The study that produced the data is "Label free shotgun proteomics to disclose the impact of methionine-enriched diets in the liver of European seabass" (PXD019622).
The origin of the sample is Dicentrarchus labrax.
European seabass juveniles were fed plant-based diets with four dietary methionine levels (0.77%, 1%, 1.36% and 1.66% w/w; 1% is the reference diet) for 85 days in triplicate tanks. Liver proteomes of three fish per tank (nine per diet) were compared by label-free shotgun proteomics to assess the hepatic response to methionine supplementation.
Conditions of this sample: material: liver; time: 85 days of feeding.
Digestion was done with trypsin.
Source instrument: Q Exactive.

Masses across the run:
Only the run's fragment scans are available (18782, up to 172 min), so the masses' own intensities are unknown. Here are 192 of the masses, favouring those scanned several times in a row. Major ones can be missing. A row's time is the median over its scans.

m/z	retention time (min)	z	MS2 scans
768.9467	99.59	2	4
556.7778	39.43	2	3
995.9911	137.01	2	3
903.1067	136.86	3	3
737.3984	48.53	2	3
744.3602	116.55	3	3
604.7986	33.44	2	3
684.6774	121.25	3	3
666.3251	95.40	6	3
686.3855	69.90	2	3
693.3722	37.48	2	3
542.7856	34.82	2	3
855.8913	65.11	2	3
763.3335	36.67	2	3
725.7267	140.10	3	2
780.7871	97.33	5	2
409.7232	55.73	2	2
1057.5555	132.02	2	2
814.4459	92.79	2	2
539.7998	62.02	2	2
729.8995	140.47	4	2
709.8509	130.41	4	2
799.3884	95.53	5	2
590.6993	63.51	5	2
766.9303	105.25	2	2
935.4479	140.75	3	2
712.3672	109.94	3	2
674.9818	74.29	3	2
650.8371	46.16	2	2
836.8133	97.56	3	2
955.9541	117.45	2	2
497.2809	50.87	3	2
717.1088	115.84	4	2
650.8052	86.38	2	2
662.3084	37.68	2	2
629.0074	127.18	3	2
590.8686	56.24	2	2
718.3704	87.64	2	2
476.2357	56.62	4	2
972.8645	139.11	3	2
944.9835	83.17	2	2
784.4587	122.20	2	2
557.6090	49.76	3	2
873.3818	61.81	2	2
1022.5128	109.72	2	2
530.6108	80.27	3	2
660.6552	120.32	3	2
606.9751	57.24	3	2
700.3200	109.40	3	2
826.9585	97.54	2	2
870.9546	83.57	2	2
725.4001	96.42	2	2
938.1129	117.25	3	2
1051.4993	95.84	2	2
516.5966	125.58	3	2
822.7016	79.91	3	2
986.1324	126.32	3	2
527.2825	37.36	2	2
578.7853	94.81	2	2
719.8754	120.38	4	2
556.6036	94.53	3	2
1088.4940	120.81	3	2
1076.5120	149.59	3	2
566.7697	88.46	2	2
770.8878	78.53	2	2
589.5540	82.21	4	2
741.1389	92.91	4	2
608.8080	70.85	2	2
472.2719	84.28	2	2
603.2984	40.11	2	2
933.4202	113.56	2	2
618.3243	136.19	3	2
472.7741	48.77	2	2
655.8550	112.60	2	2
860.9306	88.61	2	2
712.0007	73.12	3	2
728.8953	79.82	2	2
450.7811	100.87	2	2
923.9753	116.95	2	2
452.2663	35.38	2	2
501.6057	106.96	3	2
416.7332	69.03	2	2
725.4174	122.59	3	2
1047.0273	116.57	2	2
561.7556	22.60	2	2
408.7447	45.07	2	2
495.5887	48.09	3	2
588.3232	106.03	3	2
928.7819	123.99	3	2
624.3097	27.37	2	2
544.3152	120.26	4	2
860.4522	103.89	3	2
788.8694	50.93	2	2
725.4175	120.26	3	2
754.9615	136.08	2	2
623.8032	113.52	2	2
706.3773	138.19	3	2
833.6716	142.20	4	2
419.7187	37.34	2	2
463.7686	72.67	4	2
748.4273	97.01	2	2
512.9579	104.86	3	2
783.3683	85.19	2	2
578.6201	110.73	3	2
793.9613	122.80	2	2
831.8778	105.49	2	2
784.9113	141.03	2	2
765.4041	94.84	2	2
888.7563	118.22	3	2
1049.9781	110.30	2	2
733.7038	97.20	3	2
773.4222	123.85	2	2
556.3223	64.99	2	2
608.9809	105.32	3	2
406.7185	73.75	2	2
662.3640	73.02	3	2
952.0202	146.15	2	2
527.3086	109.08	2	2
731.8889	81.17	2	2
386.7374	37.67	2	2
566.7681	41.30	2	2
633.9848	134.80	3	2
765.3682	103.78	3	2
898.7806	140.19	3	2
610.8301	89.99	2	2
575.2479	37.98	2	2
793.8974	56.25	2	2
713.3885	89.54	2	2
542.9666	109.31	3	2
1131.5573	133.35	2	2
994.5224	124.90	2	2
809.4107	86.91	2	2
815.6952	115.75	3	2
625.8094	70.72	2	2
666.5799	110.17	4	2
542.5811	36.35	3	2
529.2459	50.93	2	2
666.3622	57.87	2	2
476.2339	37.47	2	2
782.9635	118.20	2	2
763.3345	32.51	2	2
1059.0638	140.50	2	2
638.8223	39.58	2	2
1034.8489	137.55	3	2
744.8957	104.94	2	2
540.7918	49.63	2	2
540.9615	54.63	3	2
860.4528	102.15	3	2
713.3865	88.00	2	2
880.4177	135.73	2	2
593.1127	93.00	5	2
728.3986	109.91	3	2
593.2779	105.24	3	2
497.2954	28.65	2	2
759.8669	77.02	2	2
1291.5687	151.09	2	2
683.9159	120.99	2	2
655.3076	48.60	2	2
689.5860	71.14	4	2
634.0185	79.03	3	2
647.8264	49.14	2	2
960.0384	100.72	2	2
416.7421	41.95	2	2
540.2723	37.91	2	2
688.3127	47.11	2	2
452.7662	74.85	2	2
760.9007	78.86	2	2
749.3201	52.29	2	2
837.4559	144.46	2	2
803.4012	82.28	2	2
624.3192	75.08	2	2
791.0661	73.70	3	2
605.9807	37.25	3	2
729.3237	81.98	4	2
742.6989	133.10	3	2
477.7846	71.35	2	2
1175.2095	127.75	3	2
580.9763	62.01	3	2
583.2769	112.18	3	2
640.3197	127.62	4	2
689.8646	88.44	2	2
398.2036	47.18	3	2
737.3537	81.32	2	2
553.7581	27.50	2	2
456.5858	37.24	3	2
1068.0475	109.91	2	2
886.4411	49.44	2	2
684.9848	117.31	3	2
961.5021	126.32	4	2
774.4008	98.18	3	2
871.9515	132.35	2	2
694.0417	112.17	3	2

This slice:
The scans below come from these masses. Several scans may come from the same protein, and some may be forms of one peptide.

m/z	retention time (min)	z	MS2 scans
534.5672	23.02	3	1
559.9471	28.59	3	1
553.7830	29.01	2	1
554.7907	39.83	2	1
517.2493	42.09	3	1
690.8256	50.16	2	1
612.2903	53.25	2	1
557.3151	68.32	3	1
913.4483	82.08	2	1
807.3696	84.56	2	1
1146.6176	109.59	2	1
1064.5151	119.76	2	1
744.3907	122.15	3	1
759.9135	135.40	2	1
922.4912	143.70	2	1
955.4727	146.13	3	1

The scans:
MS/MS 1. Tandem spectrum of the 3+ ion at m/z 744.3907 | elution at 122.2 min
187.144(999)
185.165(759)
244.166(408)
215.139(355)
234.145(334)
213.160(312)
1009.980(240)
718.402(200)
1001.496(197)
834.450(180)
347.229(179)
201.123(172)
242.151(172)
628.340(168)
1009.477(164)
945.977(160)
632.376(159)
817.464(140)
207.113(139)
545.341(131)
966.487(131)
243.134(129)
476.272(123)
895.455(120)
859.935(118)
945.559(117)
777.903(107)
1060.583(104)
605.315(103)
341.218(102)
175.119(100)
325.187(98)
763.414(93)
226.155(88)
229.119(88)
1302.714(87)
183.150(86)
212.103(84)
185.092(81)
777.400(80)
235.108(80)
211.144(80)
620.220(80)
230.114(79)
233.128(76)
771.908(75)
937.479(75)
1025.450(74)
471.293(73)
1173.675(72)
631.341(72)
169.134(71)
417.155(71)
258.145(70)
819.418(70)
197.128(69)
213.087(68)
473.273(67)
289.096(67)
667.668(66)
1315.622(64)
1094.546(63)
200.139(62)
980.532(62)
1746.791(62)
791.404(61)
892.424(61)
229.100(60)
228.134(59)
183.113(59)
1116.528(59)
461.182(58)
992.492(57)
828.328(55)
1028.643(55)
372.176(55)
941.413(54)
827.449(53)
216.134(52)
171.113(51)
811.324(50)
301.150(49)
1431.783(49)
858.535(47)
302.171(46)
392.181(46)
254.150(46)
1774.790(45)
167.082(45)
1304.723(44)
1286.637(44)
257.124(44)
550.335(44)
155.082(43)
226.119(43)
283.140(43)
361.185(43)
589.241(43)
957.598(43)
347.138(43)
Match: VLQTAC(cam)QQELDKVLEEISK
How sure: secure, 99%
Runners-up: nothing close
From: Insulin-like growth factor binding protein 2b (LOC127365606, A0A8C4IEX0)
Fragment annotation: 185.165 = a2; 213.160 = b2; 216.134 = y2-H2O; 234.145 = y2; 283.140 = int. QTA-H2O; 301.150 = int. QTA; 341.218 = b3; 347.229 = y3; 372.176 = int. LEE; 417.155 = int. C(cam)QQ; 461.182 = int. QTAC(cam); 476.272 = y4; 605.315 = y5; 718.402 = y6; 817.464 = y7; 859.935 = y14^2; 895.455 = y15^2; 945.559 = y8; 945.977 = y16^2; 1001.496 = y17-NH3^2; 1060.583 = y9; 1173.675 = y10; 1302.714 = y11

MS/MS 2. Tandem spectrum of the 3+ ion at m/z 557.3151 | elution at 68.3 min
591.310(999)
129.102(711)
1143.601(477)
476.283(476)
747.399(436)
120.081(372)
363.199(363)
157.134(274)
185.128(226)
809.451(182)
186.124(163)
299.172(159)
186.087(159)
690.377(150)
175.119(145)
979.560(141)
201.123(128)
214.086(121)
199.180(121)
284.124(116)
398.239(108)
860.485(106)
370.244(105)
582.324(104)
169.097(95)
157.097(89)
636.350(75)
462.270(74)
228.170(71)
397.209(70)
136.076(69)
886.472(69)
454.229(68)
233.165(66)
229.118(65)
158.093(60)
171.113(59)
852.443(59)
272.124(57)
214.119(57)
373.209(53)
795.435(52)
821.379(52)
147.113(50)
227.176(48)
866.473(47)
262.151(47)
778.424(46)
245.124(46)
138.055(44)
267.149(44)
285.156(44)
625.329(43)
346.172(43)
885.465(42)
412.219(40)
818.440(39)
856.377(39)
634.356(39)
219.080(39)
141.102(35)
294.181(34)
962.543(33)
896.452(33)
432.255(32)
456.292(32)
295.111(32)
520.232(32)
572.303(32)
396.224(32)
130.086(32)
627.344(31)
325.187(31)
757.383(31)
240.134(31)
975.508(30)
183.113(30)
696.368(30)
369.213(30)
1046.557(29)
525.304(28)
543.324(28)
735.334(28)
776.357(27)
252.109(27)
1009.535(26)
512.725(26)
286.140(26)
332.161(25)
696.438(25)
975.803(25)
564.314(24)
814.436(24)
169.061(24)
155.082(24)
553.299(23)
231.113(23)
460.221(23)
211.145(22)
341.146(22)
Match: IANVKPADLGVDITSR as its M+1 isotope
How sure: probable, 90%
Runners-up: SINPALVDLRESLSR (outside chance, 5%)
From: Electron transfer flavoprotein subunit beta (A0A8C4DI77)
Fragment annotation, assuming the first: 129.102 = int. GV-CO; 141.102 = int. PA-CO; 157.097 = int. GV; 157.134 = a2; 158.093 = y1-NH3; 169.097 = int. PA; 171.113 = int. LG; 175.119 = y1; 185.128 = b2; 186.087 = int. AN; 186.124 = int. NV-CO; 201.123 = int. DL-CO; 214.119 = int. NV; 228.170 = int. VK; 229.118 = int. DL; 245.124 = y2-NH3; 262.151 = y2; 272.124 = int. GVD; 284.124 = int. PAD; 285.156 = int. ANV; 286.140 = int. DLG; 299.172 = b3; 346.172 = y3-NH3; 363.199 = y3; 370.244 = a4; 396.224 = b8-H2O^2; 397.209 = int. PADL; 398.239 = b4; 412.219 = int. KPAD; 454.229 = int. PADLG; 476.283 = y4; 553.299 = int. PADLGV; 572.303 = y11^2; 591.310 = y5; 627.344 = y12-H2O^2; 636.350 = y12^2; 690.377 = y6; 747.399 = y7; 778.424 = y15^2; 809.451 = b8; 860.485 = y8; 975.508 = y9; 979.560 = b10; 1046.557 = y10; 1143.601 = y11

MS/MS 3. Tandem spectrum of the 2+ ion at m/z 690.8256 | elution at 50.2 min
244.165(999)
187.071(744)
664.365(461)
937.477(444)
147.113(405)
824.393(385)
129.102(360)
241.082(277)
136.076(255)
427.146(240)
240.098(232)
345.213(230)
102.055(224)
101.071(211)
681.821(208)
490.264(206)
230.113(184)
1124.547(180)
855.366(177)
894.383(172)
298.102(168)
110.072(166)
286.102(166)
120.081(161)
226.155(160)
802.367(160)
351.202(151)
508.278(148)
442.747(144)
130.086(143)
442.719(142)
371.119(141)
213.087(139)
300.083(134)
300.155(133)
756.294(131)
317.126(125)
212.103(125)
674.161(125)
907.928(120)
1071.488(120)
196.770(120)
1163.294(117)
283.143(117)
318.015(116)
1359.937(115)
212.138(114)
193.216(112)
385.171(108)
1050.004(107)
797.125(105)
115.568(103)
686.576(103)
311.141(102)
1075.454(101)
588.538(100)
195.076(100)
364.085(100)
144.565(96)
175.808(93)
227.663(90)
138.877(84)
Match: QEGELC(cam)GVYTPK
How sure: secure, 99%
Runners-up: nothing close
From: Insulin-like growth factor binding protein 2b (LOC127365606, A0A8C4IEX0)
Fragment annotation: 101.071 = a1; 102.055 = immonium E; 129.102 = y1-H2O; 130.086 = y1-NH3; 136.076 = immonium Y; 147.113 = y1; 187.071 = int. EG; 226.155 = y2-H2O; 230.113 = a2; 240.098 = b2-H2O; 241.082 = b2-NH3; 244.165 = y2; 298.102 = b3-NH3; 300.155 = int. GEL; 317.126 = int. C(cam)GV; 345.213 = y3; 427.146 = b4-NH3; 490.264 = y4-H2O; 508.278 = y4; 664.365 = y6; 681.821 = p-H2O^2; 756.294 = b7-H2O; 824.393 = y7; 855.366 = b8-H2O; 937.477 = y8

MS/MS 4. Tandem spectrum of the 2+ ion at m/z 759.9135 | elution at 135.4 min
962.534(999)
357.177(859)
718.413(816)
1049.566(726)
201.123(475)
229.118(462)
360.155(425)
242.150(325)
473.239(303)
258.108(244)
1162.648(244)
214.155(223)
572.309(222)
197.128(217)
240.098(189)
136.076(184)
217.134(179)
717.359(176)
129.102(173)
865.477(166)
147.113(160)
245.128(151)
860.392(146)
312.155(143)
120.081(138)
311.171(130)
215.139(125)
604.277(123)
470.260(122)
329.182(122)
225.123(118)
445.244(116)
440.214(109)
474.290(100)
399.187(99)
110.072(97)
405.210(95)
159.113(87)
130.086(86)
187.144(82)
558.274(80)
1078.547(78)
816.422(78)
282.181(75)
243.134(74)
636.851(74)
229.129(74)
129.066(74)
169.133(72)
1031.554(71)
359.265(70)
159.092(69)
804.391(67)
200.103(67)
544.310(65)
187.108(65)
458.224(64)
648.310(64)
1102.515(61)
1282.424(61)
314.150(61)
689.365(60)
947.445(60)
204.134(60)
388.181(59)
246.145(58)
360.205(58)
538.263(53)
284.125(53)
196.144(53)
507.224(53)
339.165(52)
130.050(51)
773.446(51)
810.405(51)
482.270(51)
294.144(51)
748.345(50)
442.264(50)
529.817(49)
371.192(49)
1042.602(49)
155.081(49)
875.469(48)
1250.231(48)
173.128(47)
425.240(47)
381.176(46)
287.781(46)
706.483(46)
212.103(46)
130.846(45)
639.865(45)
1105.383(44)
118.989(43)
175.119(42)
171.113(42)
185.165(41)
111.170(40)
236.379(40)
Match: VEQLSPFPFDLVK
How sure: secure, 99%
Runners-up: nothing close
From: 2-oxoglutarate dehydrogenase complex component E1 (OGDH, A0A8P4FZA4)
Fragment annotation: 120.081 = immonium F; 129.102 = y1-H2O; 130.086 = y1-NH3; 147.113 = y1; 201.123 = a2; 214.155 = int. QL-CO; 217.134 = int. PF-CO; 229.118 = b2; 240.098 = int. EQ-H2O; 242.150 = int. QL; 245.128 = int. PF; 258.108 = int. EQ; 329.182 = a3; 339.165 = b3-H2O; 357.177 = b3; 359.265 = y3; 360.155 = int. PFD; 371.192 = int. EQL; 442.264 = a4; 445.244 = int. LSPF; 458.224 = int. EQLS; 470.260 = b4; 473.239 = int. PFDL; 474.290 = y4; 507.224 = int. FPFD; 572.309 = int. PFDLV; 604.277 = int. PFPFD; 636.851 = y11-H2O^2; 717.359 = int. PFPFDL; 718.413 = y6; 865.477 = y7; 962.534 = y8; 1031.554 = y9-H2O; 1049.566 = y9; 1162.648 = y10

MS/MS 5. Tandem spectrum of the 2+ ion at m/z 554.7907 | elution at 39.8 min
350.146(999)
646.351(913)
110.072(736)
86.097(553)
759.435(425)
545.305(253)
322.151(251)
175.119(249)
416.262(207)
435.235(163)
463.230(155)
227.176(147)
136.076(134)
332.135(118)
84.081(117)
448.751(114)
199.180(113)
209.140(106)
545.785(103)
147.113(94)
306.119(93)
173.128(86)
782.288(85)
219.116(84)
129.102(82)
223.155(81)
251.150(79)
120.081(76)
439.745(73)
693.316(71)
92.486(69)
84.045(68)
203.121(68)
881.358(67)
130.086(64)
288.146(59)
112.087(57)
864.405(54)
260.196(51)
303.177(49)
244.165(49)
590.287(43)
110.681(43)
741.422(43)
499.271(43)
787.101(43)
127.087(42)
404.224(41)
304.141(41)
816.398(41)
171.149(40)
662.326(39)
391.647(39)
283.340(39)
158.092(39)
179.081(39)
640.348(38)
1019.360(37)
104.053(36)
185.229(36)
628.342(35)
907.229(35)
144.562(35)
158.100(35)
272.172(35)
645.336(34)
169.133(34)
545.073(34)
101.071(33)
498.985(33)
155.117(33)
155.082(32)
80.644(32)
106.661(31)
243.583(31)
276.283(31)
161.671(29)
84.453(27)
Match: (pyro)-QTHLTELQR
How sure: secure, 99%
Runners-up: nothing close
From: 2-oxoglutarate dehydrogenase complex component E1 (OGDH, A0A8P4FZA4)
Fragment annotation: 84.045 = a1; 86.097 = immonium L/I; 101.071 = immonium Q; 110.072 = immonium H; 112.087 = immonium R-NH3; 158.092 = y1-NH3; 175.119 = y1; 223.155 = int. HL-CO; 251.150 = int. HL; 303.177 = y2; 322.151 = a3; 332.135 = b3-H2O; 350.146 = b3; 416.262 = y3; 435.235 = a4; 439.745 = y7-H2O^2; 448.751 = y7^2; 463.230 = b4; 499.271 = y8^2; 545.305 = y4; 545.785 = p-H2O^2; 628.342 = y5-H2O; 646.351 = y5; 693.316 = b6; 741.422 = y6-H2O; 759.435 = y6

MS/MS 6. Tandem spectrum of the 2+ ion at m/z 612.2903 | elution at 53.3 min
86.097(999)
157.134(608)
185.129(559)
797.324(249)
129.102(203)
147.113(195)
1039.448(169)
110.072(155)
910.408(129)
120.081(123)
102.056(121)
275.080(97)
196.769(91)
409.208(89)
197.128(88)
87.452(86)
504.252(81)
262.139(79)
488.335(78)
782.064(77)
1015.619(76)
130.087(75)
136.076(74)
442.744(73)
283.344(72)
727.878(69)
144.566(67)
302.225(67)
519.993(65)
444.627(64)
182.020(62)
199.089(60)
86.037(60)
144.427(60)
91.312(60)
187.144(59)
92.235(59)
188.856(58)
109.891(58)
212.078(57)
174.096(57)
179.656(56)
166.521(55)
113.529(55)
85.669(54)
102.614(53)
Match: LAELNC(cam)NFDK
How sure: secure, 99%
Runners-up: nothing close
From: Utrophin (utrn, A0A8C4ESG3)
Fragment annotation: 86.097 = immonium L/I; 102.056 = immonium E; 120.081 = immonium F; 129.102 = y1-H2O; 130.087 = y1-NH3; 147.113 = y1; 157.134 = a2; 185.129 = b2; 262.139 = y2; 275.080 = int. NC(cam); 409.208 = y3; 797.324 = y6; 910.408 = y7; 1039.448 = y8

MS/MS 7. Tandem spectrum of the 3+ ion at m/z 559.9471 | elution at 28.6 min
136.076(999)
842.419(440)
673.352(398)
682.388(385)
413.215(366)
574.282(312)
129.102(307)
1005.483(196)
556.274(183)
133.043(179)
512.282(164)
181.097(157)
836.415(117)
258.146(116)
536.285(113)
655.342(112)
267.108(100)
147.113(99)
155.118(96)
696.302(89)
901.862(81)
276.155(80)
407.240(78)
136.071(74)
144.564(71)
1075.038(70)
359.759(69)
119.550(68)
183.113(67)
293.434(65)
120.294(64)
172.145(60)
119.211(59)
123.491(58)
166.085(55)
Match: KASGETVYC(cam)GLVHEK
How sure: secure, 99%
Runners-up: nothing close
From: 60S ribosomal protein L18a (rpl18a, A0A8C4DVC3)
Fragment annotation: 129.102 = y1-H2O; 133.043 = immonium C(cam); 136.076 = immonium Y; 147.113 = y1; 172.145 = a2; 183.113 = b2-NH3; 258.146 = y2-H2O; 267.108 = int. HE; 276.155 = y2; 407.240 = int. GLVH; 413.215 = y3; 512.282 = y4; 556.274 = b6-H2O; 574.282 = b6; 655.342 = b7-H2O; 673.352 = b7; 682.388 = y6; 836.415 = b8; 842.419 = y7; 1005.483 = y8

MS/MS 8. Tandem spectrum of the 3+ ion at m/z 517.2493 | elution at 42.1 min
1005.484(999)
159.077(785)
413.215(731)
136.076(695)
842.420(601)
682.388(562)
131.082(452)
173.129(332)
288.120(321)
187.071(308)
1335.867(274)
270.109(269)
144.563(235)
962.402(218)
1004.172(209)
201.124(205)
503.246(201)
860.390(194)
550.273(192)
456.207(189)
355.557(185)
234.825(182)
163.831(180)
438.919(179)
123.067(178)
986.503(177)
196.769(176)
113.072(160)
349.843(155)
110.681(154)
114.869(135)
Relative to scan 7, this peptide measures about 128.09 Da lighter. Recurring here: scan 7's y3, y6, y7 and y8.
Match: ASGETVYC(cam)GLVHEK
How sure: probable, 90%
Runners-up: nothing close
From: 60S ribosomal protein L18a (rpl18a, A0A8C4DVC3)
Fragment annotation: 131.082 = a2; 136.076 = immonium Y; 159.077 = b2; 173.129 = int. TV-CO; 187.071 = int. GE; 201.124 = int. TV; 270.109 = int. GET-H2O; 288.120 = int. GET; 413.215 = y3; 503.246 = y8^2; 682.388 = y6; 842.420 = y7; 1005.484 = y8

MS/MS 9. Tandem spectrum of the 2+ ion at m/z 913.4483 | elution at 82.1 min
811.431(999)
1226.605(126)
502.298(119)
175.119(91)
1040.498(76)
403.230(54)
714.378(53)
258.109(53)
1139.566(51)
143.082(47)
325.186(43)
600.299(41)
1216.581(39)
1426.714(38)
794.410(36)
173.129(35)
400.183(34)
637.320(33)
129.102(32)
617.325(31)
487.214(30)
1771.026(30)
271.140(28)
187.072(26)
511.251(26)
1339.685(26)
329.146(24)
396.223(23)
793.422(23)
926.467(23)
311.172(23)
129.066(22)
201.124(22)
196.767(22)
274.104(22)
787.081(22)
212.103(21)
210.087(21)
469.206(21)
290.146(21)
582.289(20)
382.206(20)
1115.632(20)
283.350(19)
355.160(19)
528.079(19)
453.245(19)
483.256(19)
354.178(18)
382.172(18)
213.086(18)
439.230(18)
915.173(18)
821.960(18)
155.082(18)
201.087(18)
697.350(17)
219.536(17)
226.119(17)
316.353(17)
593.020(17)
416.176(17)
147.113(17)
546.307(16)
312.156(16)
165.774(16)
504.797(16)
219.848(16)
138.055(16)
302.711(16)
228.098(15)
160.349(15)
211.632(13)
Match: AAAGESLSVNDPPDVLDR
How sure: secure, 99%
Runners-up: nothing close
From: Interleukin enhancer binding factor 3b (ilf3b, A0A8C4HCG3)
Fragment annotation: 129.066 = int. AG; 143.082 = b2; 173.129 = int. SL-CO; 175.119 = y1; 187.072 = int. GE; 201.124 = int. SL; 213.086 = int. DP; 258.109 = int. AGE; 271.140 = b4; 274.104 = int. GES; 290.146 = y2; 312.156 = int. PDV; 329.146 = int. VND; 382.172 = b5-H2O; 400.183 = b5; 403.230 = y3; 416.176 = int. SVND; 469.206 = b6-H2O; 487.214 = b6; 502.298 = y4; 582.289 = b7-H2O; 600.299 = b7; 617.325 = y5; 637.320 = int. PPDVLD; 697.350 = y6-NH3; 714.378 = y6; 793.422 = y7-H2O; 794.410 = y7-NH3; 811.431 = y7; 1040.498 = y9; 1139.566 = y10; 1226.605 = y11; 1339.685 = y12; 1426.714 = y13

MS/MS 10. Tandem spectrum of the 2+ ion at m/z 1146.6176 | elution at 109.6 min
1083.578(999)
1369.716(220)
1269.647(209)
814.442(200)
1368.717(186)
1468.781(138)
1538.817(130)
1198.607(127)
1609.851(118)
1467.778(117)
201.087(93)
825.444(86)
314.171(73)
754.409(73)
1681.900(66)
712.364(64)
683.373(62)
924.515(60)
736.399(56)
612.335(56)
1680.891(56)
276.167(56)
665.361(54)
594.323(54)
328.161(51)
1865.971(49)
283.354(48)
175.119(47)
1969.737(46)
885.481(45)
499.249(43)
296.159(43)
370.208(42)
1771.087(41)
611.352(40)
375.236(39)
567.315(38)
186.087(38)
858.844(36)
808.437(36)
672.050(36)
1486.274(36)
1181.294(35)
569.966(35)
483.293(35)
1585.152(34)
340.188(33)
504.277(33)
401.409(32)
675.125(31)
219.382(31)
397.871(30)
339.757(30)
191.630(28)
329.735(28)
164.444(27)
Match: EALLGGAAAAVVADPTAPNVEVTR
How sure: secure, 99%
Runners-up: nothing close
From: Rho GDP-dissociation inhibitor 1 (arhgdia, A0A8C4IQL6)
Fragment annotation: 175.119 = y1; 186.087 = int. GGA; 201.087 = b2; 276.167 = y2; 296.159 = b3-H2O; 314.171 = b3; 375.236 = y3; 504.277 = y4; 594.323 = b7-H2O; 612.335 = b7; 665.361 = b8-H2O; 683.373 = b8; 736.399 = b9-H2O; 754.409 = b9; 814.442 = y7; 825.444 = b10; 885.481 = y8; 924.515 = b11; 1083.578 = y10; 1198.607 = y11; 1269.647 = y12; 1368.717 = y13; 1369.716 = y13 isotope; 1467.778 = y14; 1468.781 = y14 isotope; 1538.817 = y15; 1609.851 = y16; 1680.891 = y17; 1681.900 = y17 isotope; 1865.971 = y20

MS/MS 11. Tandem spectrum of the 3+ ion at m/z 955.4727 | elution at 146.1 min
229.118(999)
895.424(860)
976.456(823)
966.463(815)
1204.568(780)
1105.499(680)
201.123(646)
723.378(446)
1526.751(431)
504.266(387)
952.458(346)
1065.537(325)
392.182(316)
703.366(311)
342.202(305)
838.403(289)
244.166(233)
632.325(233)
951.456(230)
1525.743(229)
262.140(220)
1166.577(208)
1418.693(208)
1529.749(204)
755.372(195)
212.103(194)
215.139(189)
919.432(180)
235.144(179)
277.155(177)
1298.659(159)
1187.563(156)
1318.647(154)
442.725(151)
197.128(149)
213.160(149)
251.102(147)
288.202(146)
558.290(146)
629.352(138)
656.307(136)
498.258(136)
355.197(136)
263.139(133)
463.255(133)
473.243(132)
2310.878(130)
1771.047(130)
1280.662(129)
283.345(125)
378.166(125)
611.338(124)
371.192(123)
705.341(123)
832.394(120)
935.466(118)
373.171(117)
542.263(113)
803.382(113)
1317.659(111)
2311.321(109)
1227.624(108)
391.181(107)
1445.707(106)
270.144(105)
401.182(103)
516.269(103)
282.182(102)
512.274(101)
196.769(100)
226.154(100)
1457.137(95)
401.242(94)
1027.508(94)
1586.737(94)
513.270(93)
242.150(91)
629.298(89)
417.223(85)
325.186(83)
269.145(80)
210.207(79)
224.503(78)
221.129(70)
Match: VELSSLMETSAGLQTLVEGSEAQLEDK
How sure: secure, 99%
Runners-up: nothing close
From: Utrophin (utrn, A0A8C4ESG3)
Fragment annotation: 197.128 = int. TL-H2O; 201.123 = a2; 213.160 = int. LV; 215.139 = int. TL; 229.118 = b2; 242.150 = int. LQ; 262.140 = y2; 342.202 = b3; 371.192 = int. QLE; 373.171 = y3-H2O; 391.181 = y3; 401.242 = int. LSSL; 498.258 = b5-H2O; 504.266 = y4; 516.269 = b5; 611.338 = b6-H2O; 629.352 = b6; 632.325 = y5; 703.366 = y6; 832.394 = y7; 919.432 = y8; 976.456 = y9; 1105.499 = y10; 1166.577 = y22-NH3^2; 1187.563 = b12-H2O; 1204.568 = y11; 1317.659 = y12; 1318.647 = b13; 1418.693 = y13; 1529.749 = b15-H2O

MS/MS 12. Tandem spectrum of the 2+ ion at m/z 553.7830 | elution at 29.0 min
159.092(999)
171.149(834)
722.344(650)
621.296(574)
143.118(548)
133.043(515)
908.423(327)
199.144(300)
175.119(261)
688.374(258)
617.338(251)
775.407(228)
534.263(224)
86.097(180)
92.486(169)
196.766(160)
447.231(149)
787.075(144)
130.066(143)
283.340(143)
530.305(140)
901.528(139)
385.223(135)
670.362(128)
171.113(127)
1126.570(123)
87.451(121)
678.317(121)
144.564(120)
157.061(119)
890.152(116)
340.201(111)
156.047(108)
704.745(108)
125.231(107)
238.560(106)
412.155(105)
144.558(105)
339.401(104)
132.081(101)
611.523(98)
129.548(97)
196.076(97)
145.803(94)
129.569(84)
Match: VVWTSSSNAR
How sure: secure, 99%
Runners-up: nothing close
From: 3-keto-steroid reductase/17-beta-hydroxysteroid dehydrogenase 7 (A0A8P4GNB8)
Fragment annotation: 159.092 = immonium W; 171.149 = a2; 175.119 = y1; 199.144 = b2; 385.223 = b3; 447.231 = y4; 534.263 = y5; 621.296 = y6; 722.344 = y7; 908.423 = y8

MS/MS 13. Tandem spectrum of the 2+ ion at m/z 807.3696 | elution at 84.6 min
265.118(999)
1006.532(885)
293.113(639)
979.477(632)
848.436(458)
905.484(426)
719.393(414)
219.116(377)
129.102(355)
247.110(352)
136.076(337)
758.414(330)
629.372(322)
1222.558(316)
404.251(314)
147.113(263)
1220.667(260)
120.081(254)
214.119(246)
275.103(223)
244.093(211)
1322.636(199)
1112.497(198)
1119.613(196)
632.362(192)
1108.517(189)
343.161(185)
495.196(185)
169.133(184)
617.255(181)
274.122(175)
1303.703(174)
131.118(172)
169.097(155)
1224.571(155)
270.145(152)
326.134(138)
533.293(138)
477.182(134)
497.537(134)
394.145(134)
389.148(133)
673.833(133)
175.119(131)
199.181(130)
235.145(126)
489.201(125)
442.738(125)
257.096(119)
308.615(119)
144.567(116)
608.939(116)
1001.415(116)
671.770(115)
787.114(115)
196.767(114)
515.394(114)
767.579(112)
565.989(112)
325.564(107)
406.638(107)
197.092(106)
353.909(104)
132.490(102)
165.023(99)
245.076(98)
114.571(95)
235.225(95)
Match: EYVNEMESVEGSLK
How sure: secure, 99%
Runners-up: nothing close
From: Utrophin (utrn, A0A8C4ESG3)
Fragment annotation: 129.102 = y1-H2O; 136.076 = immonium Y; 147.113 = y1; 265.118 = a2; 275.103 = b2-H2O; 293.113 = b2; 343.161 = int. VNE; 404.251 = y4; 489.201 = b4-NH3; 533.293 = y5; 617.255 = b5-H2O; 632.362 = y6; 719.393 = y7; 848.436 = y8; 979.477 = y9; 1108.517 = y10; 1222.558 = y11

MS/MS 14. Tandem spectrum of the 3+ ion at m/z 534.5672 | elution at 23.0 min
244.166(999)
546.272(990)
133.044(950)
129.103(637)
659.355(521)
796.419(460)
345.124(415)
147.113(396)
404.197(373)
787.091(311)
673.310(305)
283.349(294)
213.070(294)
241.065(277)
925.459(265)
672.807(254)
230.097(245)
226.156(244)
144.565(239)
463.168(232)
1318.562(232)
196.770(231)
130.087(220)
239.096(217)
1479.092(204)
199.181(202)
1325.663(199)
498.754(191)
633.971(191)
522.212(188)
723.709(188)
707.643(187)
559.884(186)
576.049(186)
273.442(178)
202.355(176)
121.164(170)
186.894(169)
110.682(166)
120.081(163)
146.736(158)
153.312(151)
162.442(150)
Match: C(cam)PSC(cam)TAEHLAAC(cam)PK
How sure: secure, 99%
Runners-up: nothing close
From: Insulin-like growth factor binding protein 2b (LOC127365606, A0A8C4IEX0)
Fragment annotation: 129.103 = y1-H2O; 130.087 = y1-NH3; 133.044 = a1; 147.113 = y1; 226.156 = y2-H2O; 230.097 = a2; 244.166 = y2; 345.124 = b3; 404.197 = y3; 463.168 = b8-H2O^2; 498.754 = y9^2; 546.272 = y5; 659.355 = y6; 672.807 = y12^2; 673.310 = y12^2 isotope; 796.419 = y7; 925.459 = y8

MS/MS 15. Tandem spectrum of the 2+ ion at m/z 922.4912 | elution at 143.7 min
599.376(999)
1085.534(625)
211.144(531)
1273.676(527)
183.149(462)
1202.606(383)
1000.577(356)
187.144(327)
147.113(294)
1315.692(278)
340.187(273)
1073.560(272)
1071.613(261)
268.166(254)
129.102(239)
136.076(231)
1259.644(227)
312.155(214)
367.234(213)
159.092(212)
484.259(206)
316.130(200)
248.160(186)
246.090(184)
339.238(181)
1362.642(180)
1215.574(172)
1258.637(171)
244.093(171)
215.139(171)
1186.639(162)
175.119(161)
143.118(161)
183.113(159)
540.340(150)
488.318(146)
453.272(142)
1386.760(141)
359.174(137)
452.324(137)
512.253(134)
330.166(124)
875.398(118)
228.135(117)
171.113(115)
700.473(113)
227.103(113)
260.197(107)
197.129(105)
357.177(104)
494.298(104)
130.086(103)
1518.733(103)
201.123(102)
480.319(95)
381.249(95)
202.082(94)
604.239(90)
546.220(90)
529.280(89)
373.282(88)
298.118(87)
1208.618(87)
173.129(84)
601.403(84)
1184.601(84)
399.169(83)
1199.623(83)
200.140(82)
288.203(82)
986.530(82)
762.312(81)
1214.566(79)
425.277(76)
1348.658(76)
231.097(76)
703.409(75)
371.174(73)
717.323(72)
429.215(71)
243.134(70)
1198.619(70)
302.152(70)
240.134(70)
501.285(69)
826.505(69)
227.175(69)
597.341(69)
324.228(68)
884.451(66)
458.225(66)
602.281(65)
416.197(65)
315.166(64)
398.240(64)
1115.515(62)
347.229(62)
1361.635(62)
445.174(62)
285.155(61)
Match: TLDQLSDAGQDVISLLR
How sure: secure, 99%
Runners-up: nothing close
From: Utrophin (utrn, A0A8C4ESG3)
Fragment annotation: 175.119 = y1; 187.144 = a2; 197.129 = b2-H2O; 215.139 = b2; 288.203 = y2; 312.155 = b3-H2O; 330.166 = b3; 458.225 = b4; 488.318 = y4; 601.403 = y5; 700.473 = y6; 1000.577 = y9; 1071.613 = y10; 1186.639 = y11; 1273.676 = y12; 1386.760 = y13

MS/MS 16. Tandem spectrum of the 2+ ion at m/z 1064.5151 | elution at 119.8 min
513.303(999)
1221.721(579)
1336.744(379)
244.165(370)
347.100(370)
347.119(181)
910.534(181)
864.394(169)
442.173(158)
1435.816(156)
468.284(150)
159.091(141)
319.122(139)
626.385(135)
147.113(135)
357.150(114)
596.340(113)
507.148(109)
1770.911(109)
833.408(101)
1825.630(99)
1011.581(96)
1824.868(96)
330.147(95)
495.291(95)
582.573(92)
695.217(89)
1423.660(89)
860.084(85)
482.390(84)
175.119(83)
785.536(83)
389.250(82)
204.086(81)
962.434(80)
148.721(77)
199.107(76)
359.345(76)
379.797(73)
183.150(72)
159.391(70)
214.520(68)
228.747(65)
Match: GEC(cam)WC(cam)VDPLTGVQIPATPK
How sure: secure, 99%
Runners-up: nothing close
From: Insulin-like growth factor binding protein 2b (LOC127365606, A0A8C4IEX0)
Fragment annotation: 147.113 = y1; 159.091 = immonium W; 199.107 = int. TP; 244.165 = y2; 319.122 = int. C(cam)W-CO; 347.100 = b3; 347.119 = int. C(cam)W; 468.284 = int. PLTGV; 495.291 = y5-H2O; 507.148 = int. C(cam)WC(cam); 513.303 = y5; 596.340 = int. PLTGVQ; 626.385 = y6; 910.534 = y9; 1011.581 = y10; 1221.721 = y12; 1336.744 = y13; 1435.816 = y14

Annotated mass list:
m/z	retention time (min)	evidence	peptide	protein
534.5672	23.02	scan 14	C(cam)PSC(cam)TAEHLAAC(cam)PK	Insulin-like growth factor binding protein 2b (A0A8C4IEX0)
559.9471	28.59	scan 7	KASGETVYC(cam)GLVHEK	rpl18a
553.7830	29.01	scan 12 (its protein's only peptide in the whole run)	VVWTSSSNAR	3-keto-steroid reductase/17-beta-hydroxysteroid dehydrogenase 7 (A0A8P4GNB8) (rests on one peptide)
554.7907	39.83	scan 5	(pyro)-QTHLTELQR	OGDH
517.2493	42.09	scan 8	ASGETVYC(cam)GLVHEK	rpl18a
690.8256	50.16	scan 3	QEGELC(cam)GVYTPK	Insulin-like growth factor binding protein 2b (A0A8C4IEX0)
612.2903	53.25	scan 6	LAELNC(cam)NFDK	utrn
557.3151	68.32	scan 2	IANVKPADLGVDITSR as its M+1 isotope	Electron transfer flavoprotein subunit beta (A0A8C4DI77)
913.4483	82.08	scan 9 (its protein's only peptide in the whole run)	AAAGESLSVNDPPDVLDR	ilf3b (rests on one peptide)
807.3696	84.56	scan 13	EYVNEMESVEGSLK	utrn
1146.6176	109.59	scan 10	EALLGGAAAAVVADPTAPNVEVTR	arhgdia
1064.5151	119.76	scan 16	GEC(cam)WC(cam)VDPLTGVQIPATPK	Insulin-like growth factor binding protein 2b (A0A8C4IEX0)
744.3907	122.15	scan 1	VLQTAC(cam)QQELDKVLEEISK	Insulin-like growth factor binding protein 2b (A0A8C4IEX0)
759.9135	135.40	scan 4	VEQLSPFPFDLVK	OGDH
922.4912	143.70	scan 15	TLDQLSDAGQDVISLLR	utrn
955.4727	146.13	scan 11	VELSSLMETSAGLQTLVEGSEAQLEDK	utrn

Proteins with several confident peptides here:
- Scans 1, 3, 14 and 16: 4 peptides of Insulin-like growth factor binding protein 2b (LOC127365606, A0A8C4IEX0). These scans cover residues 28-41, 64-75, 167-185 and 226-244 of its 268 residues.
- Scans 4 and 5: 2 peptides of 2-oxoglutarate dehydrogenase complex component E1 (OGDH, A0A8P4FZA4). These scans cover residues 951-963 and 1021-1029 of its 1044 residues.
- Scans 6, 11, 13 and 15: 4 peptides of Utrophin (utrn, A0A8C4ESG3). These scans cover residues 598-614, 1037-1050, 1580-1606 and 1711-1720 of its 3546 residues.
- Scans 7 and 8: 2 peptides of 60S ribosomal protein L18a (rpl18a, A0A8C4DVC3). These scans cover residues 57-71 of its 177 residues.